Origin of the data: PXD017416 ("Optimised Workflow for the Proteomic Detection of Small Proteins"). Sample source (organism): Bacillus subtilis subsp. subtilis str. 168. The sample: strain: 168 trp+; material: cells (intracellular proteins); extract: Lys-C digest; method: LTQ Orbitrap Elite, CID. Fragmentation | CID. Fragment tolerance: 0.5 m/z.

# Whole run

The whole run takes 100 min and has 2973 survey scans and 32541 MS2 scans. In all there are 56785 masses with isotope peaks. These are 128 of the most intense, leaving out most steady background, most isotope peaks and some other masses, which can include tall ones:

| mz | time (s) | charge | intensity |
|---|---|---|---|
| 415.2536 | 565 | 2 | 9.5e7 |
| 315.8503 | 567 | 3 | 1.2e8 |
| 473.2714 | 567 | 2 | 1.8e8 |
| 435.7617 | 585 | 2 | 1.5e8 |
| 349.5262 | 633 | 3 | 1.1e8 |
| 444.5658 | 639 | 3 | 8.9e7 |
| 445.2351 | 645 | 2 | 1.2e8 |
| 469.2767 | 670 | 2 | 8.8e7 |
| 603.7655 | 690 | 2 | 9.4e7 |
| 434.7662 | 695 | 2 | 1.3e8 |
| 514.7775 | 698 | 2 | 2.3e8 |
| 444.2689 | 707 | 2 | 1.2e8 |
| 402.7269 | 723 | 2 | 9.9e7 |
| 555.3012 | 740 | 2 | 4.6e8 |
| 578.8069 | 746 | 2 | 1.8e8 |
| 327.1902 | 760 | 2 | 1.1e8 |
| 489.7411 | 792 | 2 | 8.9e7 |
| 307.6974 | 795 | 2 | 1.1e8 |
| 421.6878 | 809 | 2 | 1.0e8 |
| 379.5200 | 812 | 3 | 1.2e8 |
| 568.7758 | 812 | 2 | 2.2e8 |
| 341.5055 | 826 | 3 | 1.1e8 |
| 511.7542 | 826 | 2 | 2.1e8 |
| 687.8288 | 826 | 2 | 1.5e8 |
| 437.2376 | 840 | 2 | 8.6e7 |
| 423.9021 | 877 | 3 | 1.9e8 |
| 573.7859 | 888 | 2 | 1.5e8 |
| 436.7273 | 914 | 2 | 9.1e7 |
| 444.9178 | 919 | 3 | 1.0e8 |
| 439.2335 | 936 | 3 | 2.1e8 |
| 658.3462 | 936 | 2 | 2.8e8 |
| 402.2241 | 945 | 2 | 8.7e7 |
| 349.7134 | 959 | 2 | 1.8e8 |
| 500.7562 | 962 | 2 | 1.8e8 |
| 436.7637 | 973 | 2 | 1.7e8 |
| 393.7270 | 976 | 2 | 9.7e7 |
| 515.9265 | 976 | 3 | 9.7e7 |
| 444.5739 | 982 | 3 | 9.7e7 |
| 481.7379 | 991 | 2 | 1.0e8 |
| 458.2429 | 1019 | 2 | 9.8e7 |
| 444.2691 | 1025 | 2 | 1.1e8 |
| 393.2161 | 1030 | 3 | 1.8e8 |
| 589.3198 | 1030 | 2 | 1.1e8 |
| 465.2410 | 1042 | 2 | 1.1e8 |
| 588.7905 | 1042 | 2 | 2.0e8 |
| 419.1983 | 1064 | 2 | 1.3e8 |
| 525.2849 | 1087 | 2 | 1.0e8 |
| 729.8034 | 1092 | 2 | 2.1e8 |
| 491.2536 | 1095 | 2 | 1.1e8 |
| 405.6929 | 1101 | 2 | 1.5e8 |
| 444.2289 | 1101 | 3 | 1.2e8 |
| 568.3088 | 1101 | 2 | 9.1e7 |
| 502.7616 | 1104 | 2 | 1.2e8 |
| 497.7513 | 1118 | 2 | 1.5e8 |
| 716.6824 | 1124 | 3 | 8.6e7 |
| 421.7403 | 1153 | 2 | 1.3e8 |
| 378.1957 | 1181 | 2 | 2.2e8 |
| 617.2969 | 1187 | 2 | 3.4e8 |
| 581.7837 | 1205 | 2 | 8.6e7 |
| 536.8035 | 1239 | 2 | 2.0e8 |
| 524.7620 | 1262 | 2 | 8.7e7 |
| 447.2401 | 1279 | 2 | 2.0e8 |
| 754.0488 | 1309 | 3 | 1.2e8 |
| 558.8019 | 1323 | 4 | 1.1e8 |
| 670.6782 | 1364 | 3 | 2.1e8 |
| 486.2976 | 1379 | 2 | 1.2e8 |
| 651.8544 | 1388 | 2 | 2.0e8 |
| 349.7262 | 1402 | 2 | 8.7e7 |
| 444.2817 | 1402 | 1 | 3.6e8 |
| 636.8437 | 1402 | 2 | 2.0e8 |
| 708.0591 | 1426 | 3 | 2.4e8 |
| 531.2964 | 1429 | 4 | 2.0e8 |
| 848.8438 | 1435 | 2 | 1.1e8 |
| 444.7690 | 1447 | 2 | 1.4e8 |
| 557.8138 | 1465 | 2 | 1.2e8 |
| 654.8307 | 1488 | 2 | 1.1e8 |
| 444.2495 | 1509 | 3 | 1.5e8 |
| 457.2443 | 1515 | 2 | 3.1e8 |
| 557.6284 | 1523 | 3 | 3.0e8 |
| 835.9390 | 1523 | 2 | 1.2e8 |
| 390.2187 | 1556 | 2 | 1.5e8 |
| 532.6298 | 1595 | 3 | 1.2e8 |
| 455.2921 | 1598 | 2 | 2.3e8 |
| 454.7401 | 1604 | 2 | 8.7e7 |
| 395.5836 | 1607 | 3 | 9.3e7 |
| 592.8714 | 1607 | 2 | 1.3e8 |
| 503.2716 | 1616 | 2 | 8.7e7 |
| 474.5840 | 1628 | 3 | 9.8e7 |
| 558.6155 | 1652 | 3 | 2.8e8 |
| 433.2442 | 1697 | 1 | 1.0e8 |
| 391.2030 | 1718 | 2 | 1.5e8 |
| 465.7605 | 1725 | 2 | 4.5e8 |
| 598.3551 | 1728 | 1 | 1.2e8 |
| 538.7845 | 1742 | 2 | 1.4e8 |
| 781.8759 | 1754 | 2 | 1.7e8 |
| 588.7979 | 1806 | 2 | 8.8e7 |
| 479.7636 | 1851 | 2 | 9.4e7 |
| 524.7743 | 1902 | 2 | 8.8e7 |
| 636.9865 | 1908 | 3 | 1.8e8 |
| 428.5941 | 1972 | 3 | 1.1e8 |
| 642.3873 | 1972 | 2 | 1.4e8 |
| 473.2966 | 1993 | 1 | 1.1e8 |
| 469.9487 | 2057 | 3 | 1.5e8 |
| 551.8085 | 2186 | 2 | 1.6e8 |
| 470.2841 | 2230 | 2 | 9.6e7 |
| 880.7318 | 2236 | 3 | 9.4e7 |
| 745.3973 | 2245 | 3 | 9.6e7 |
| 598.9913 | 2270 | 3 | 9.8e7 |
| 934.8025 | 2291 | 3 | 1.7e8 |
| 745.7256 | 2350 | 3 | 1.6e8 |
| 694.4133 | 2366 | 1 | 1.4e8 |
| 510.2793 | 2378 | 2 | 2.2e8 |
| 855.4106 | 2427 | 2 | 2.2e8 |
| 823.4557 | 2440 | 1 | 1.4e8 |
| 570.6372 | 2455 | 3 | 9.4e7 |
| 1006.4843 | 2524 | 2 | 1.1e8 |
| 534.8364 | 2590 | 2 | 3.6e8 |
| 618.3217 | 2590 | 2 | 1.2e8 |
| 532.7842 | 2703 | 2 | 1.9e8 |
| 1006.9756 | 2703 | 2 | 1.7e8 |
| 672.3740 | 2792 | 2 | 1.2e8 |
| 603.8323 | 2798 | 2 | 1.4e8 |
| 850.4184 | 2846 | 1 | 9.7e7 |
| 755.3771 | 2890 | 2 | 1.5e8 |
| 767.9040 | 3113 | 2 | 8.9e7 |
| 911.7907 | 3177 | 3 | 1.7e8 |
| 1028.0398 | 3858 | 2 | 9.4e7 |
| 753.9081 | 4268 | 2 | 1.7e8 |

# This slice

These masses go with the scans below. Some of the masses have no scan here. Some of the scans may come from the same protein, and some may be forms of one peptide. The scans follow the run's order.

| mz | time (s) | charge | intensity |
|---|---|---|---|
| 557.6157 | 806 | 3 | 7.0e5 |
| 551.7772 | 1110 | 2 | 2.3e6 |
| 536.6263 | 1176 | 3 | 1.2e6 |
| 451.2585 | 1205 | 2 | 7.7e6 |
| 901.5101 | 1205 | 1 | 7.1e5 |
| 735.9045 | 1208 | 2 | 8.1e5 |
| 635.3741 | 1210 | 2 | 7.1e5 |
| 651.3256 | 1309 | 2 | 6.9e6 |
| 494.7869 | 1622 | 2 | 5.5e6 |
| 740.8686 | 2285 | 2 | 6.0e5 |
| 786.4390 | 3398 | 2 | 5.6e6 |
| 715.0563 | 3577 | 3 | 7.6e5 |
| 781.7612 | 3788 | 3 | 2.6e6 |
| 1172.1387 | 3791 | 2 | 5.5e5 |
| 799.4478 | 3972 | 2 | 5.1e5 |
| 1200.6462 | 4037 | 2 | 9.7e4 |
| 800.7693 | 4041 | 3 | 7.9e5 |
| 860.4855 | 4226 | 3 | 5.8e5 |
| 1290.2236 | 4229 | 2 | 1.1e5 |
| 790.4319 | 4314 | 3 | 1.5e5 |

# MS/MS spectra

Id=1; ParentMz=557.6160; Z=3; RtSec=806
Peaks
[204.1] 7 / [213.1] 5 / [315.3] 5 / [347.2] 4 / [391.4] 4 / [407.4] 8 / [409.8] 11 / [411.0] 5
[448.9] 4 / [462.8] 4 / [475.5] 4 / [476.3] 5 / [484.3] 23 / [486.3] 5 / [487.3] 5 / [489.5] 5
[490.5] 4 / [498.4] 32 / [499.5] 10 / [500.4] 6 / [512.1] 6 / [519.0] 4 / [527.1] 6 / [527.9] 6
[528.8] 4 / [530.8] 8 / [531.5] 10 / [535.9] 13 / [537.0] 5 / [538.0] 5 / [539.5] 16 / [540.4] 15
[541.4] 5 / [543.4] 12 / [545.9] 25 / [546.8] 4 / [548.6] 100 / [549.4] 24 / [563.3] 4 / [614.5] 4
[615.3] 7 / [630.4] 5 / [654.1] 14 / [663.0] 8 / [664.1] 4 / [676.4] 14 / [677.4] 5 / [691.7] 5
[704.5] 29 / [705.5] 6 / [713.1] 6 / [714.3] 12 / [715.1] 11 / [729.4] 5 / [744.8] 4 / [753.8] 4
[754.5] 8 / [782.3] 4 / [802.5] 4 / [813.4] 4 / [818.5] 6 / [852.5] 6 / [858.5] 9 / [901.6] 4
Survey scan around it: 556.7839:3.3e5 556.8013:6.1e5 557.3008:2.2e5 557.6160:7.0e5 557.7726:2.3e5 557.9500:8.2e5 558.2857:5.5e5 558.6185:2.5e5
Peptide matches:
#1 RTVEENEHISETVK, 0.99
Interpreted peaks: [(498.4, "b8++"), (704.5, "b12-H2O++"), (545.9, "b9-H2O++"), (676.4, "y6+"), (858.5, "b7+"), (663.0, "b11++"), (407.4, "y7++"), (615.3, "b5+"), (486.3, "b4+"), (677.4, "y6+ 13C"), (476.3, "y4+"), (729.4, "b6+"), (813.4, "y7+"), (563.3, "y5+"), (347.2, "y3+")]

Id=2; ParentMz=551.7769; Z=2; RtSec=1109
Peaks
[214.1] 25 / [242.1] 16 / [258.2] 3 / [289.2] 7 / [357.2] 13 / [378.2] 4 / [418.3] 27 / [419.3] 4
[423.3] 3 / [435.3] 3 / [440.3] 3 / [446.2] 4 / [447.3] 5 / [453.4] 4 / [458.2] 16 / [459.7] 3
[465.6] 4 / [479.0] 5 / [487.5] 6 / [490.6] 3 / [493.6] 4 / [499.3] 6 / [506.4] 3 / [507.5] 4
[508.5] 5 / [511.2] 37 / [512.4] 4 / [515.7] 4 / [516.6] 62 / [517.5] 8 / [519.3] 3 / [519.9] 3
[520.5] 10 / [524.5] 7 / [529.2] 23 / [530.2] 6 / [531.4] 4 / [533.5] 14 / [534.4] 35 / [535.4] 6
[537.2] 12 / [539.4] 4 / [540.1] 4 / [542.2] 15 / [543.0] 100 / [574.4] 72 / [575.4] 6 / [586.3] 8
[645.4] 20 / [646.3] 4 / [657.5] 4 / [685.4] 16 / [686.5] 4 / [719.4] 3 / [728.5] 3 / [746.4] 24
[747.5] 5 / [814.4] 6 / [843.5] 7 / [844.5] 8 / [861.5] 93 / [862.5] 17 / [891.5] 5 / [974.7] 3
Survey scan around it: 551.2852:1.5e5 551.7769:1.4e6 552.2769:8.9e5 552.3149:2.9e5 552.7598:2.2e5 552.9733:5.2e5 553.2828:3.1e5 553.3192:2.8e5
Peptide matches:
#1 GALDTAGVENR, 0.99
Interpreted peaks: [(543.0, "precursor-H2O++"), (861.5, "y8+"), (574.4, "y5+"), (511.2, "b6-H2O+"), (418.3, "y3+"), (214.1, "a3+"), (746.4, "y7+"), (529.2, "b6+"), (645.4, "y6+"), (862.5, "y8+ 13C"), (685.4, "b8+"), (242.1, "b3+"), (458.2, "b5+"), (357.2, "b4+"), (586.3, "b7+"), (844.5, "y8-NH3+"), (843.5, "y8-H2O+"), (289.2, "y2+"), (530.2, "b6+ 13C"), (814.4, "b9+"), (499.3, "y4-H2O+"), (575.4, "y5+ 13C"), (747.5, "y7+ 13C"), (512.4, "b6-H2O+ 13C"), (646.3, "y6+ 13C"), (686.5, "b8+ 13C"), (419.3, "y3+ 13C"), (440.3, "b5-H2O+"), (728.5, "y7-H2O+"), (974.7, "y9+")]

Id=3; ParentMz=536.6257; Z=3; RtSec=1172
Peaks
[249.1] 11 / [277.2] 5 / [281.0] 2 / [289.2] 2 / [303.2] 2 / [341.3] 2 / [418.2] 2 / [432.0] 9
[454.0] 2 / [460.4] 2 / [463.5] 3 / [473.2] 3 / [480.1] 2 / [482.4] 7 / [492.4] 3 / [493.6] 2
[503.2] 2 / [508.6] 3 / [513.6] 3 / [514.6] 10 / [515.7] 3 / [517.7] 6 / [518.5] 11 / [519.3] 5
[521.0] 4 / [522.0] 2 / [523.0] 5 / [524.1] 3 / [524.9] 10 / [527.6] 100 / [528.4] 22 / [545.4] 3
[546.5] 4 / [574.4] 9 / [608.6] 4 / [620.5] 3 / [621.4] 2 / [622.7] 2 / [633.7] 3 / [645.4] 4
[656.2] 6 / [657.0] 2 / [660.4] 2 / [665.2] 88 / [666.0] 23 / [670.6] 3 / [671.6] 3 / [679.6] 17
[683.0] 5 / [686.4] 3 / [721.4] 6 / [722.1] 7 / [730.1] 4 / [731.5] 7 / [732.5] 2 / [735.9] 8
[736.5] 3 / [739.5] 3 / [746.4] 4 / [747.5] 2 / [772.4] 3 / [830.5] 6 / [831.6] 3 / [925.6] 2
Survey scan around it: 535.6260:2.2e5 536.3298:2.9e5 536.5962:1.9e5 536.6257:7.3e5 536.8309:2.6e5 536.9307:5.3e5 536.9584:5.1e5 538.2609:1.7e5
Against scan 2, this peptide measures about 505.32 Da heavier. Shared peaks include scan 2's y3+, y5+, y6+ and y7+.
Peptide matches:
#1 HIVRGALDTAGVENR, 0.99
Interpreted peaks: [(679.6, "y13++"), (514.6, "y10-H2O++"), (432.0, "b8++"), (574.4, "y5+"), (735.9, "y14++"), (746.4, "y7+"), (645.4, "y6+"), (545.4, "b5-H2O+"), (418.2, "y3+")]

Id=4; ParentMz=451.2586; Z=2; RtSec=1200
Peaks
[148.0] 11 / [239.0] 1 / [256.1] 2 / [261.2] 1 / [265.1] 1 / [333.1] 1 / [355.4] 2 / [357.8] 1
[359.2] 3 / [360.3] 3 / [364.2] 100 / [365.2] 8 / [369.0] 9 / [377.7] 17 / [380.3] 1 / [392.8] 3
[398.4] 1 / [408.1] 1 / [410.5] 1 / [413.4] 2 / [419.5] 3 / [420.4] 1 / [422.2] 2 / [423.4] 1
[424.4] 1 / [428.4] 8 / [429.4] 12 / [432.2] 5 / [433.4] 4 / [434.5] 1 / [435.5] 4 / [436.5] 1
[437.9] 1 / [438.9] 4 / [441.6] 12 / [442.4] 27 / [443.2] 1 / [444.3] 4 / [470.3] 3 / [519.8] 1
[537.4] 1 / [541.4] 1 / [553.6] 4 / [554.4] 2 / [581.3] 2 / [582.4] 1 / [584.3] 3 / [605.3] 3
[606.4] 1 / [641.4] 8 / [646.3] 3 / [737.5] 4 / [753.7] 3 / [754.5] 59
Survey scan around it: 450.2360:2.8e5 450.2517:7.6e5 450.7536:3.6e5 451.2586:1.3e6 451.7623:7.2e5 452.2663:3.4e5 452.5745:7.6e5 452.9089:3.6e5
Peptide matches:
#1 VRLTNGIE, 0.99
Interpreted peaks: [(754.5, "b7+"), (442.4, "precursor-H2O++"), (377.7, "b7++"), (148.0, "y1+"), (641.4, "b6+"), (432.2, "y4+"), (737.5, "b7-NH3+"), (470.3, "b4+"), (584.3, "b5+"), (646.3, "y6+")]

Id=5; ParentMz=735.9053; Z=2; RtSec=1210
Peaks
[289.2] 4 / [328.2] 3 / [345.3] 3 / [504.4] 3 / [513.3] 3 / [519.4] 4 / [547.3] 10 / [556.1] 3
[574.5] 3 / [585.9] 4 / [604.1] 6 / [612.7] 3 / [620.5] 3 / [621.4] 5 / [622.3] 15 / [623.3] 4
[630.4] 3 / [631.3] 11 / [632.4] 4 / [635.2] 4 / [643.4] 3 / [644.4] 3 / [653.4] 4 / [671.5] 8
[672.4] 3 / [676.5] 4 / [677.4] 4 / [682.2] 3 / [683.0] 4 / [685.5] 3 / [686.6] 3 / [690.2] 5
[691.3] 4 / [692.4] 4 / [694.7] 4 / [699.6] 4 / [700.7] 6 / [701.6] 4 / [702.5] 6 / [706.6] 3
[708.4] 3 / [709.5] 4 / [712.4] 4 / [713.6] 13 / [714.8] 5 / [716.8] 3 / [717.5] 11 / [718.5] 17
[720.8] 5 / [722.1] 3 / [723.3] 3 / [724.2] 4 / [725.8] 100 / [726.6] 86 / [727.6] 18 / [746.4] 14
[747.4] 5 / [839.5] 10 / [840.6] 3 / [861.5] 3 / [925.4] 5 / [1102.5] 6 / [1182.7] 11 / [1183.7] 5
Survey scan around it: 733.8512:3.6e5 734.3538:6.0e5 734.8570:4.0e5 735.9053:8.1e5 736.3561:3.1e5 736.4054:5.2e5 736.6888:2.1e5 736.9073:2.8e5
Peptide matches:
#1 IVRGALDTAGVENR, 0.50
Interpreted peaks: [(725.8, "b7+"), (746.4, "y7+"), (1182.7, "b12+"), (1102.5, "y11+"), (747.4, "y7+ 13C"), (1183.7, "b12+ 13C"), (289.2, "y2+"), (574.5, "y5+"), (708.4, "b7-NH3+"), (861.5, "y8+")]

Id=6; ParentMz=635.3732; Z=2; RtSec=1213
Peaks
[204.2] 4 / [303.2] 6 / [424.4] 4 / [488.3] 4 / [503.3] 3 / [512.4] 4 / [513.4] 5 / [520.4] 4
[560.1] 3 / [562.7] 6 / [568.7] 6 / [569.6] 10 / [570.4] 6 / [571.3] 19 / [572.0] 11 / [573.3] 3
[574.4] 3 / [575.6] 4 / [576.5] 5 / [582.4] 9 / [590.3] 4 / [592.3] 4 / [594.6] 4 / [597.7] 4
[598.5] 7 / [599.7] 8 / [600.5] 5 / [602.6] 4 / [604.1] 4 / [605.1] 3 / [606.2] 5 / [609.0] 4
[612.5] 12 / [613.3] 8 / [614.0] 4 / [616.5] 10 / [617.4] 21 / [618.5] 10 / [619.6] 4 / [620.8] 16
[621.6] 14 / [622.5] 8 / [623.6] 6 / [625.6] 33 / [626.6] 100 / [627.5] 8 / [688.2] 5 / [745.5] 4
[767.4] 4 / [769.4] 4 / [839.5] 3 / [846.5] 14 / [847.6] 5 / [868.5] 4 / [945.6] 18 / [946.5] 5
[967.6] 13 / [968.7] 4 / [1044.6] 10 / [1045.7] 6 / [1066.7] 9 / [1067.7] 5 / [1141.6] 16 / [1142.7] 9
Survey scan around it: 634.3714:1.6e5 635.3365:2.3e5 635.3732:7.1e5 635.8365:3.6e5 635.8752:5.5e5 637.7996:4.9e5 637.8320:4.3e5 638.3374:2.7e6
Peptide matches:
#1 KPVVTDEVVVGK, 0.99
Interpreted peaks: [(626.6, "precursor-H2O++"), (571.3, "y11++"), (945.6, "y9+"), (1141.6, "y11+"), (846.5, "y8+"), (967.6, "b9+"), (1044.6, "y10+"), (1142.7, "y11+ 13C"), (1066.7, "b10+"), (303.2, "y3+"), (1045.7, "y10+ 13C"), (847.6, "y8+ 13C"), (946.5, "y9+ 13C"), (1067.7, "b10+ 13C"), (769.4, "b7+"), (745.5, "y7+"), (868.5, "b8+"), (424.4, "b4+"), (204.2, "y2+"), (968.7, "b9+ 13C")]

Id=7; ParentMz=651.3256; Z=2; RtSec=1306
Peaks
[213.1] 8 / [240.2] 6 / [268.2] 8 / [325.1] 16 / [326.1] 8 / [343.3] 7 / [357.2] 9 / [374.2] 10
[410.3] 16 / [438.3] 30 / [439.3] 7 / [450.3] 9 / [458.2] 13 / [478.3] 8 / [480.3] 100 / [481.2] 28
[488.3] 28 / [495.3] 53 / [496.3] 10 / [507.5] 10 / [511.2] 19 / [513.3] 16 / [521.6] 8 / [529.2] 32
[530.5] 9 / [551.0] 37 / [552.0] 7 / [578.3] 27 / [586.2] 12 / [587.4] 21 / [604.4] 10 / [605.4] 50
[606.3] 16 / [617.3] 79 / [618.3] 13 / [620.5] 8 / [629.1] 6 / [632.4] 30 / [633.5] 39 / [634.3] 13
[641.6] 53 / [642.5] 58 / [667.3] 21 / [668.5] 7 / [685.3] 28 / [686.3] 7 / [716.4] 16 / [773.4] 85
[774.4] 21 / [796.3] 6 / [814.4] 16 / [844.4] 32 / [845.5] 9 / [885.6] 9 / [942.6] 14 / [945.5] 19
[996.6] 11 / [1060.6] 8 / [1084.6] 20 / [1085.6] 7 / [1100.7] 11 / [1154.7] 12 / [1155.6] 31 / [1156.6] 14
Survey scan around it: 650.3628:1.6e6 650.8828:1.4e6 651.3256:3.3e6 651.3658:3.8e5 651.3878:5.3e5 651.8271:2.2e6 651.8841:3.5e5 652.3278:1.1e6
Compared with scan 2, this peptide measures about 199.10 Da heavier. Recurring here: that scan's b4+, b5+, b6+, b7+, b8+ and b9+. Shifted by that mass: scan 2's y2+ to 488.3 (y4+ here), y3+ to 617.3 (y5+ here), y5+ to 773.4 (y7+ here), y6+ to 844.4 (y8+ here), y7+ to 945.5 (y9+ here).
Peptide matches:
#1 GALDTAGVENRAQ, 0.99
Interpreted peaks: [(773.4, "y7+"), (617.3, "y5+"), (642.5, "precursor-H2O++"), (844.4, "y8+"), (529.2, "b6+"), (1155.6, "b12+"), (488.3, "y4+"), (685.3, "b8+"), (578.3, "b12++ or y11-H2O++"), (774.4, "y7+ 13C"), (667.3, "b8-H2O+"), (587.4, "y11++"), (1084.6, "b11+"), (511.2, "b6-H2O+"), (945.5, "y9+"), (716.4, "y6+"), (814.4, "b9+"), (618.3, "y5+ 13C"), (458.2, "b5+"), (586.2, "b7+"), (374.2, "y3+"), (845.5, "y8+ 13C"), (357.2, "b4+"), (1060.6, "y10+"), (668.5, "b8-H2O+ 13C"), (686.3, "b8+ 13C"), (1085.6, "b11+ 13C"), (796.3, "b9-H2O+")]

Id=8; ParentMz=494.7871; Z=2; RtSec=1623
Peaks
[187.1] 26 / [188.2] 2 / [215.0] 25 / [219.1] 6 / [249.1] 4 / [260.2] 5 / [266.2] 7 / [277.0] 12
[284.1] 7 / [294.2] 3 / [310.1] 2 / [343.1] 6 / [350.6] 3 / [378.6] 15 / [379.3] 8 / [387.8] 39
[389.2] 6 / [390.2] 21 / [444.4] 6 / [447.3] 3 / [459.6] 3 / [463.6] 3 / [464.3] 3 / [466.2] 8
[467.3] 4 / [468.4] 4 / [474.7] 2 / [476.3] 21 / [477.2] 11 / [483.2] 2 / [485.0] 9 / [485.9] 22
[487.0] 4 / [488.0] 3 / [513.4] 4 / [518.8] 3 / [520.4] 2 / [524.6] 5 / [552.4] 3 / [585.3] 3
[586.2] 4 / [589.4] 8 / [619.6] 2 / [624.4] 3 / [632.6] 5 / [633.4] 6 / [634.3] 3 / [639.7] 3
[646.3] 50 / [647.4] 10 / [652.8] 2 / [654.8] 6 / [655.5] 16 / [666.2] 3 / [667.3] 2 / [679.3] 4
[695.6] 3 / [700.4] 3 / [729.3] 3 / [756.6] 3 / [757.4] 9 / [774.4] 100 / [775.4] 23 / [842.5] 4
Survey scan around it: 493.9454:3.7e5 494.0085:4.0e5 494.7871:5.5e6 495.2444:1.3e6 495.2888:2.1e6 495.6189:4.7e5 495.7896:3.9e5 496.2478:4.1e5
Peptide matches:
#1 TLQGLSELK, 0.99
Interpreted peaks: [(774.4, "y7+"), (646.3, "y6+"), (387.8, "y7++"), (187.1, "a2+"), (215.0, "b2+"), (775.4, "y7+ 13C"), (485.9, "precursor-H2O++"), (476.3, "y4+"), (378.6, "y7-H2O++"), (647.4, "y6+ 13C"), (757.4, "y7-NH3+"), (389.2, "y3+"), (343.1, "b3+"), (260.2, "y2+"), (513.4, "b5+"), (842.5, "b8+"), (729.3, "b7+")]

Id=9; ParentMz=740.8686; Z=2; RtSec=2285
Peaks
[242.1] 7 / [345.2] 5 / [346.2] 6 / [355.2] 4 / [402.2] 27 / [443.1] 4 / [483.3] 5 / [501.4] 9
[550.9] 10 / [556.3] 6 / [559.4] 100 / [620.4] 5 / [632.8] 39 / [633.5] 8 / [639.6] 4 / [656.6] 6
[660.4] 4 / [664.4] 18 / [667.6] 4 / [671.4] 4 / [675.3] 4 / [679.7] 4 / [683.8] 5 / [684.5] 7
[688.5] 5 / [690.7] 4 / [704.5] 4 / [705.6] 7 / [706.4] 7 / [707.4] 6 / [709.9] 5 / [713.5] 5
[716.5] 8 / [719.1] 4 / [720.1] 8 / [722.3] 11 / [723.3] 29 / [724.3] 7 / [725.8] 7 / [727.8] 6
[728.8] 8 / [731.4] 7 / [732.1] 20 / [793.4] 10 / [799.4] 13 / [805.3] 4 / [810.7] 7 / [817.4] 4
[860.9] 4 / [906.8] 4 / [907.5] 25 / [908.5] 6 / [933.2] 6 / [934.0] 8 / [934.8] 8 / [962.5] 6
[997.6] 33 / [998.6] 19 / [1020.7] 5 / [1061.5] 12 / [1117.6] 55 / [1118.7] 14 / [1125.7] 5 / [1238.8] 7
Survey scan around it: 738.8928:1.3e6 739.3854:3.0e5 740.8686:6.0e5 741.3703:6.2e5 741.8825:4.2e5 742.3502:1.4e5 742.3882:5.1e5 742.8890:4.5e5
Peptide matches:
#1 ESFPLNQ(+0.98)YVGPTK, 0.95
Interpreted peaks: [(559.4, "y10++"), (1117.6, "y10+"), (632.8, "y11++"), (402.2, "y4+"), (907.5, "y8+"), (732.1, "precursor-H2O++"), (664.4, "y6+"), (1118.7, "y10+ 13C"), (799.4, "b7-H2O+"), (1061.5, "b9-H2O+"), (793.4, "y7+"), (501.4, "y5+"), (962.5, "b8-H2O+"), (346.2, "b3-H2O+"), (908.5, "y8+ 13C"), (556.3, "b5-H2O+"), (688.5, "b6+"), (345.2, "y3+"), (483.3, "y5-H2O+"), (817.4, "b7+"), (443.1, "b4-H2O+")]

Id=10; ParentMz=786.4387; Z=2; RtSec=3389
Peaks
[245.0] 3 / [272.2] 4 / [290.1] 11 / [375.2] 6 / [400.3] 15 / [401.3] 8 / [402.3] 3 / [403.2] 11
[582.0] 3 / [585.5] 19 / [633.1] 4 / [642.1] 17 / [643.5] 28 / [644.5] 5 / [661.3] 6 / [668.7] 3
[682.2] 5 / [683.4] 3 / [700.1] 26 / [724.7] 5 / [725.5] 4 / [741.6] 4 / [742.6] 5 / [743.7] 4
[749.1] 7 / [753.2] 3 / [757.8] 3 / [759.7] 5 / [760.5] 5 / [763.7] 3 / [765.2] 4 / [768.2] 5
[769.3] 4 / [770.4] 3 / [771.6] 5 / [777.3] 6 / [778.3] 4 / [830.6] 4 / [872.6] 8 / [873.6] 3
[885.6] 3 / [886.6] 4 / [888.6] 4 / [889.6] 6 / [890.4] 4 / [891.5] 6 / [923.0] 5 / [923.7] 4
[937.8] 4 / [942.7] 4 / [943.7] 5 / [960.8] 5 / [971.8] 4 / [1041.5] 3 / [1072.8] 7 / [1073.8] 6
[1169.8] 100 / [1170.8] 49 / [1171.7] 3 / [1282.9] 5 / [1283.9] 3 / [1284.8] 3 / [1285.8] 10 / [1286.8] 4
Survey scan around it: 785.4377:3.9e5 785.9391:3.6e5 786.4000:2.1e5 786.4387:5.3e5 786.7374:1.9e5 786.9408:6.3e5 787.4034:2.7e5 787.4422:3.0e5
Peptide matches:
#1 TGMLPTVDIIELAAK, 0.99
Interpreted peaks: [(1169.8, "y11+"), (585.5, "y11++"), (642.1, "y12++"), (403.2, "b4+"), (290.1, "b3+"), (872.6, "y8+"), (1072.8, "y10+"), (1282.9, "y12+"), (873.6, "y8+ 13C")]

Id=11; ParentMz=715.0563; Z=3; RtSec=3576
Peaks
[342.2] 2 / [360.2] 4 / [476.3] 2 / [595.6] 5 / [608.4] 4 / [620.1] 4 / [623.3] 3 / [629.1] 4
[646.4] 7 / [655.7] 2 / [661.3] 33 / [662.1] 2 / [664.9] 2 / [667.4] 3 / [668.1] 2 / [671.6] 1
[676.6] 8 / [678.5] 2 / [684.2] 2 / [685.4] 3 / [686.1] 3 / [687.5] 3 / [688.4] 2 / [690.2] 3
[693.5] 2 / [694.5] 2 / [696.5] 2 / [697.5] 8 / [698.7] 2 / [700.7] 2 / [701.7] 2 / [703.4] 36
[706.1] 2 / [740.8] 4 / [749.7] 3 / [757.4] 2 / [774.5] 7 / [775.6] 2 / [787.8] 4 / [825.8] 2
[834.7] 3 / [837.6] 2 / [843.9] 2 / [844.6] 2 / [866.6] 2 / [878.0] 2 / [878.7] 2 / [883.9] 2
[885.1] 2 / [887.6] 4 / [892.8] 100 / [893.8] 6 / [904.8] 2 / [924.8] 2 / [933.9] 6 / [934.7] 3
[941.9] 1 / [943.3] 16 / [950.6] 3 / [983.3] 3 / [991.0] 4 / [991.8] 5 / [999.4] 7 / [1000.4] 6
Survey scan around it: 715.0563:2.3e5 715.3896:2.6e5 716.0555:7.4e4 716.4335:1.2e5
Compared with scan 8, this peptide measures about 1154.59 Da heavier. Shared peaks include scan 8's y4+, y6+ and y7+.
Peptide matches:
#1 GSNTPINMIRATLQGLSELK, 0.99
Interpreted peaks: [(892.8, "y16++"), (661.3, "y18-H2O+++"), (943.3, "y17++"), (774.5, "y7+"), (646.4, "y6+"), (887.6, "y8+"), (360.2, "b4+"), (608.4, "y11++"), (685.4, "b13++"), (878.0, "b17++"), (476.3, "y4+"), (664.9, "y12++"), (775.6, "y7+ 13C")]

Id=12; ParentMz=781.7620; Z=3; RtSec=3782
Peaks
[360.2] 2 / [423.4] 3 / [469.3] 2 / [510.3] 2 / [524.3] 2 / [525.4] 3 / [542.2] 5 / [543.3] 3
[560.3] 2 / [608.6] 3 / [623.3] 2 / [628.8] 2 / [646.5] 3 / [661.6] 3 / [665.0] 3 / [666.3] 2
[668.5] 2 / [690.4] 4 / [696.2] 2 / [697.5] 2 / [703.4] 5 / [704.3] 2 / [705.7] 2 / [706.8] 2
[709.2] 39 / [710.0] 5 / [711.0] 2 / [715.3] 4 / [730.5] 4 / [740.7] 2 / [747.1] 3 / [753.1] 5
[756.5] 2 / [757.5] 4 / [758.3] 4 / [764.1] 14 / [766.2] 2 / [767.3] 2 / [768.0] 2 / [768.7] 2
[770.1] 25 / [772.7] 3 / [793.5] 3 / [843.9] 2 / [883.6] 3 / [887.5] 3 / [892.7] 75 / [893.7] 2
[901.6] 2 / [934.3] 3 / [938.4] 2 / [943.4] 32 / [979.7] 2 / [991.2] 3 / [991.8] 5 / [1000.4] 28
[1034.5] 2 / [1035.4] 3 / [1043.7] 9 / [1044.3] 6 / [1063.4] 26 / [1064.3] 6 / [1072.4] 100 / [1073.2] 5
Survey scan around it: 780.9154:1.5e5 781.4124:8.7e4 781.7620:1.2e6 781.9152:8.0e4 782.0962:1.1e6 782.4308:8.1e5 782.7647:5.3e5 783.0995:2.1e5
Compared with scan 11, this peptide measures about 200.12 Da heavier. Shared peaks include scan 11's y8+, y12++, y16++ and y17++.
Peptide matches:
#1 SLGSNTPINMIRATLQGLSELK, 0.99
Interpreted peaks: [(1072.4, "y20++"), (892.7, "y16++"), (709.2, "y20-H2O+++"), (943.4, "y17++"), (1000.4, "y18++"), (1063.4, "y20-H2O++ or y20-NH3++"), (1043.7, "y19++"), (542.2, "b6-H2O+"), (730.5, "y13++"), (665.0, "y12++"), (887.5, "y8+"), (756.5, "y7-H2O+")]

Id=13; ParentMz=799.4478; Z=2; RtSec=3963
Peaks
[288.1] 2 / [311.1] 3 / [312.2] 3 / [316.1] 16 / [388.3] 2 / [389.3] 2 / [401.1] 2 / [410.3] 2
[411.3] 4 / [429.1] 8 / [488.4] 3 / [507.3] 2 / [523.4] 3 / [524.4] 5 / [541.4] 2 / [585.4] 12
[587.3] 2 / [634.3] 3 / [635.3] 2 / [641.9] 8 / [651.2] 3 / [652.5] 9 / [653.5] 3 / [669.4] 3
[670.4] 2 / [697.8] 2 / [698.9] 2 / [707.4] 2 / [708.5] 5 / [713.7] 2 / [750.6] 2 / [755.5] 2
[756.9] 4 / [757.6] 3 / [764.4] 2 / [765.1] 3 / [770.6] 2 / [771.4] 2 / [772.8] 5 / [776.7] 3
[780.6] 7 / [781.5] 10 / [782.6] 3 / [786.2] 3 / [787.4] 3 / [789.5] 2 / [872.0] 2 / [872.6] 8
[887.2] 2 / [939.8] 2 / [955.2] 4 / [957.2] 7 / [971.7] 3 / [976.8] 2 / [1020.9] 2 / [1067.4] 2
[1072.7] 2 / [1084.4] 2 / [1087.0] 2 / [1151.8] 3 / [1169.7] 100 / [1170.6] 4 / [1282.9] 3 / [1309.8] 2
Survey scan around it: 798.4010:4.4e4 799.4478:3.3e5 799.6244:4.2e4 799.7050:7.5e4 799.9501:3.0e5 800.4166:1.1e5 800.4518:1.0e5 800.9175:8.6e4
Against scan 10, this peptide measures about 26.02 Da heavier. Shared peaks include scan 10's y8+, y10+, y11+, y11++, y12+ and y12++. Shifted by that mass: scan 10's b3+ to 316.1, b4+ to 429.1.
Peptide matches:
#1 (+26.02)-TGMLPTVDIIELAAK, 0.80
Interpreted peaks: [(1169.7, "y11+"), (316.1, "b3+"), (585.4, "y11++"), (872.6, "y8+"), (429.1, "b4+"), (641.9, "y12++"), (708.5, "b7-H2O+"), (1170.6, "y11+ 13C"), (411.3, "b4-H2O+"), (1151.8, "y11-H2O+"), (757.6, "y7+"), (971.7, "y9+"), (1282.9, "y12+"), (1072.7, "y10+"), (288.1, "a3+"), (1309.8, "b12+")]

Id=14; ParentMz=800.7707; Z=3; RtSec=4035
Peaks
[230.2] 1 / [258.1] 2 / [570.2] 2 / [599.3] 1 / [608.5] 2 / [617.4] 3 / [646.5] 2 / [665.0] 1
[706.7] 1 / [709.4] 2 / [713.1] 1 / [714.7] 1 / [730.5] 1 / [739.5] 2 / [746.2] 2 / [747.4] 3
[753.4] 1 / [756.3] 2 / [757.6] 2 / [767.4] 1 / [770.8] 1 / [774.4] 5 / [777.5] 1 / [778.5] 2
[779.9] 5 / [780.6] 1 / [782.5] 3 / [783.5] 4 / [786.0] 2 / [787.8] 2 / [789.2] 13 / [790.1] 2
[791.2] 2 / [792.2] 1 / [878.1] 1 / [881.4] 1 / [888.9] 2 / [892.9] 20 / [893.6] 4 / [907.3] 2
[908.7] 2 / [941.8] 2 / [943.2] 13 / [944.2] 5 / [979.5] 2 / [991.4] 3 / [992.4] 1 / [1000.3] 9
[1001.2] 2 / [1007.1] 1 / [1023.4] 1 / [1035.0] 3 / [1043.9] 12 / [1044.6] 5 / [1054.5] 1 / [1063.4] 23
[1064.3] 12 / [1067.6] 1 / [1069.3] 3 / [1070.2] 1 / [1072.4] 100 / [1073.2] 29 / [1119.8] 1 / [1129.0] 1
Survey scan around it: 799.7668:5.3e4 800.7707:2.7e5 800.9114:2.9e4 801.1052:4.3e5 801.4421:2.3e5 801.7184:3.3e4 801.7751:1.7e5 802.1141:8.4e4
Against scan 12, the neutral mass is about 57.03 Da heavier. Shared peaks include that scan's y16++, y17++, y18++ and y19++.
Peptide matches:
#1 (+57.02)-SLGSNTPINMIRATLQGLSELK, 0.85
Interpreted peaks: [(1072.4, "b10+ or y20++"), (1063.4, "y20-H2O++ or y20-NH3++"), (892.9, "y16++"), (943.2, "y17++"), (1043.9, "y19++"), (1000.3, "y18++"), (774.4, "y7+"), (617.4, "b6+"), (258.1, "b2+"), (608.5, "y11++"), (646.5, "y6+"), (787.8, "y14++")]

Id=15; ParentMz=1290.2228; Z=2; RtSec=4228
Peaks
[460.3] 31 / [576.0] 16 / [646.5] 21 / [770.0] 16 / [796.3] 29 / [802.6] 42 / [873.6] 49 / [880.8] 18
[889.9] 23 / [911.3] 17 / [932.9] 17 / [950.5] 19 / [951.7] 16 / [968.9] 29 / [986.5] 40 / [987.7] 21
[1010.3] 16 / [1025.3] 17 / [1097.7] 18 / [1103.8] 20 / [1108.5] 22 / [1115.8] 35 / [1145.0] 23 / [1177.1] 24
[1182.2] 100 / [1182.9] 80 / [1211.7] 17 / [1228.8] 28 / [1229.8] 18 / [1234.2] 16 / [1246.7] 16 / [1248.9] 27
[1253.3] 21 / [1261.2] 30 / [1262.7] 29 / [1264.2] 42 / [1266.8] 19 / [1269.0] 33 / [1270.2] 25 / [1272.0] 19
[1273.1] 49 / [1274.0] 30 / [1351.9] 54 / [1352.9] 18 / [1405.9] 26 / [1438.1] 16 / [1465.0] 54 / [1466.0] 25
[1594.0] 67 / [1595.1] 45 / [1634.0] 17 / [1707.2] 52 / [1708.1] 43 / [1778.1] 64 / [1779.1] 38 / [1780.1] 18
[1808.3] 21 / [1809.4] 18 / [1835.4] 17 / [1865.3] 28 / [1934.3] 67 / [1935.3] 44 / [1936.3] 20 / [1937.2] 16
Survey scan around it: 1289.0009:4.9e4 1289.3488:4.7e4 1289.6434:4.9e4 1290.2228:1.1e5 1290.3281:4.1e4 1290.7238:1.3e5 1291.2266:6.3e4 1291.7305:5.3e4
Peptide matches:
#1 SEGTGVIAGGPVRAVLELAGVADILSK, 0.99
Interpreted peaks: [(1182.2, "y25++"), (1934.3, "b21+"), (1594.0, "b17+"), (1778.1, "b19+"), (1465.0, "b16+"), (1351.9, "b15+"), (1707.2, "b18+"), (873.6, "y9+"), (1595.1, "b17+ 13C"), (1935.3, "b21+ 13C"), (1708.1, "b18+ 13C"), (802.6, "y8+"), (986.5, "y10+"), (1779.1, "b19+ 13C"), (1115.8, "y11+"), (460.3, "y4+"), (968.9, "y20++"), (1865.3, "y19+"), (1228.8, "y12+"), (1466.0, "b16+ 13C"), (1145.0, "y24-H2O++"), (1808.3, "y18+"), (987.7, "y10+ 13C"), (646.5, "y6+"), (1936.3, "y20+"), (1097.7, "y11-H2O+"), (1352.9, "b15+ 13C"), (1809.4, "y18+ 13C"), (1229.8, "y12+ 13C"), (1025.3, "y21++"), (1211.7, "y12-NH3+"), (1246.7, "y26++"), (1937.2, "y20+ 13C")]

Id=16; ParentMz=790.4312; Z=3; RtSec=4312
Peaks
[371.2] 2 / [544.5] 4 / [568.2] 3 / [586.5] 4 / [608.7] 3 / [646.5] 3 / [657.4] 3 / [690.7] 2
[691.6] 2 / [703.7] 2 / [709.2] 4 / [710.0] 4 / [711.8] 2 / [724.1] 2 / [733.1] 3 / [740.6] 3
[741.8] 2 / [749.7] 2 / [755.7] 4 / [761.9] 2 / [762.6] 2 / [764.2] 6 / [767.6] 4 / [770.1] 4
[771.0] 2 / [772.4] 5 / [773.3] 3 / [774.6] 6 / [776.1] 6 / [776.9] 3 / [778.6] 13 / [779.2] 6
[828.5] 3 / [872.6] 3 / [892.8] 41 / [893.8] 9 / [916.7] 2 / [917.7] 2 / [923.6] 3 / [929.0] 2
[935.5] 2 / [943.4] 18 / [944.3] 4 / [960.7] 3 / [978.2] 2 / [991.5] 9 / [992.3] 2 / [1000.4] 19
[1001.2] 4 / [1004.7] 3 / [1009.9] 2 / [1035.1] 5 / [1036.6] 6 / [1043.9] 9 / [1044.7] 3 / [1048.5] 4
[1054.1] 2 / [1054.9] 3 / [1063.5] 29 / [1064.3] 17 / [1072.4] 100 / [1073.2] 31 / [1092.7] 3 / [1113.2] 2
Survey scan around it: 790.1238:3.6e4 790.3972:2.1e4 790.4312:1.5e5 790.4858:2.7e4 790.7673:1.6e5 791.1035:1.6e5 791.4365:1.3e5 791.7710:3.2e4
Compared with scan 12, this peptide measures about 26.01 Da heavier. Recurring here: scan 12's y16++, y17++, y18++, y19++ and y20++.
Peptide matches:
#1 (+26.02)-SLGSNTPINMIRATLQGLSELK, 0.80
Interpreted peaks: [(1072.4, "y20++"), (892.8, "y16++"), (1063.5, "y20-H2O++ or y20-NH3++"), (1000.4, "y18++"), (943.4, "y17++"), (778.6, "y14-H2O++ or b8-H2O+"), (1043.9, "y19++"), (774.6, "y7+"), (646.5, "y6+"), (568.2, "b6-H2O+")]

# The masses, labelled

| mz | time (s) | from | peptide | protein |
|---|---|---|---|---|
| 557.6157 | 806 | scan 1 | RTVEENEHISETVK | ysnF |
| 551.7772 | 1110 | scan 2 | GALDTAGVENR | rpsL |
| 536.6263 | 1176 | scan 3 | HIVRGALDTAGVENR | rpsL |
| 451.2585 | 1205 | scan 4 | VRLTNGIE | rpsL |
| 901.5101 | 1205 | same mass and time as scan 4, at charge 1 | VRLTNGIE | rpsL |
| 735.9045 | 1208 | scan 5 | IVRGALDTAGVENR (only a guess) | rpsL, if the peptide is right |
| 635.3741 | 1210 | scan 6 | KPVVTDEVVVGK | ysnF |
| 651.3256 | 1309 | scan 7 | GALDTAGVENRAQ | rpsL |
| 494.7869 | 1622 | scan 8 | TLQGLSELK | rpsE |
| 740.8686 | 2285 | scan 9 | ESFPLNQ(+0.98)YVGPTK | pdxK |
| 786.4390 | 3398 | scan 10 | TGMLPTVDIIELAAK | pdxK |
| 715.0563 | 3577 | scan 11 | GSNTPINMIRATLQGLSELK | rpsE |
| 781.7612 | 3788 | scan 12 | SLGSNTPINMIRATLQGLSELK | rpsE |
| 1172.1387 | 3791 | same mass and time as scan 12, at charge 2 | SLGSNTPINMIRATLQGLSELK | rpsE |
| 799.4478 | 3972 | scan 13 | (+26.02)-TGMLPTVDIIELAAK (uncertain) | pdxK, if the peptide is right |
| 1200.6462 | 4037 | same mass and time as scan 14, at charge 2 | (+57.02)-SLGSNTPINMIRATLQGLSELK | rpsE |
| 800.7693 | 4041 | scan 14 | (+57.02)-SLGSNTPINMIRATLQGLSELK | rpsE |
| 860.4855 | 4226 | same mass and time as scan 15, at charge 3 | SEGTGVIAGGPVRAVLELAGVADILSK | rpsE |
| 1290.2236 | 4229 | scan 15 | SEGTGVIAGGPVRAVLELAGVADILSK | rpsE |
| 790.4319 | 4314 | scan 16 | (+26.02)-SLGSNTPINMIRATLQGLSELK (uncertain) | rpsE, if the peptide is right |

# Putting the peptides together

- Scans 1 and 6: 2 peptides of Stress response protein YsnF (ysnF, P94560). These scans cover residues 225-250 of its 273 residues.
- Scans 2, 3, 4 and 7: 4 peptides of Small ribosomal subunit protein uS12 (rpsL, P21472). These scans cover residues 68-75 and 109-125 of its 138 residues. Scan 5 may belong here too.
- Scans 8, 11, 12, 14 and 15: 4 peptides of Small ribosomal subunit protein uS5 (rpsE, P21467). These scans cover residues 100-148 of its 166 residues. Scan 16 may belong here too.
- Scans 9 and 10: 2 peptides of Pyridoxine kinase (pdxK, P39610). These scans cover residues 80-94 and 249-261 of its 271 residues. Scan 13 may belong here too.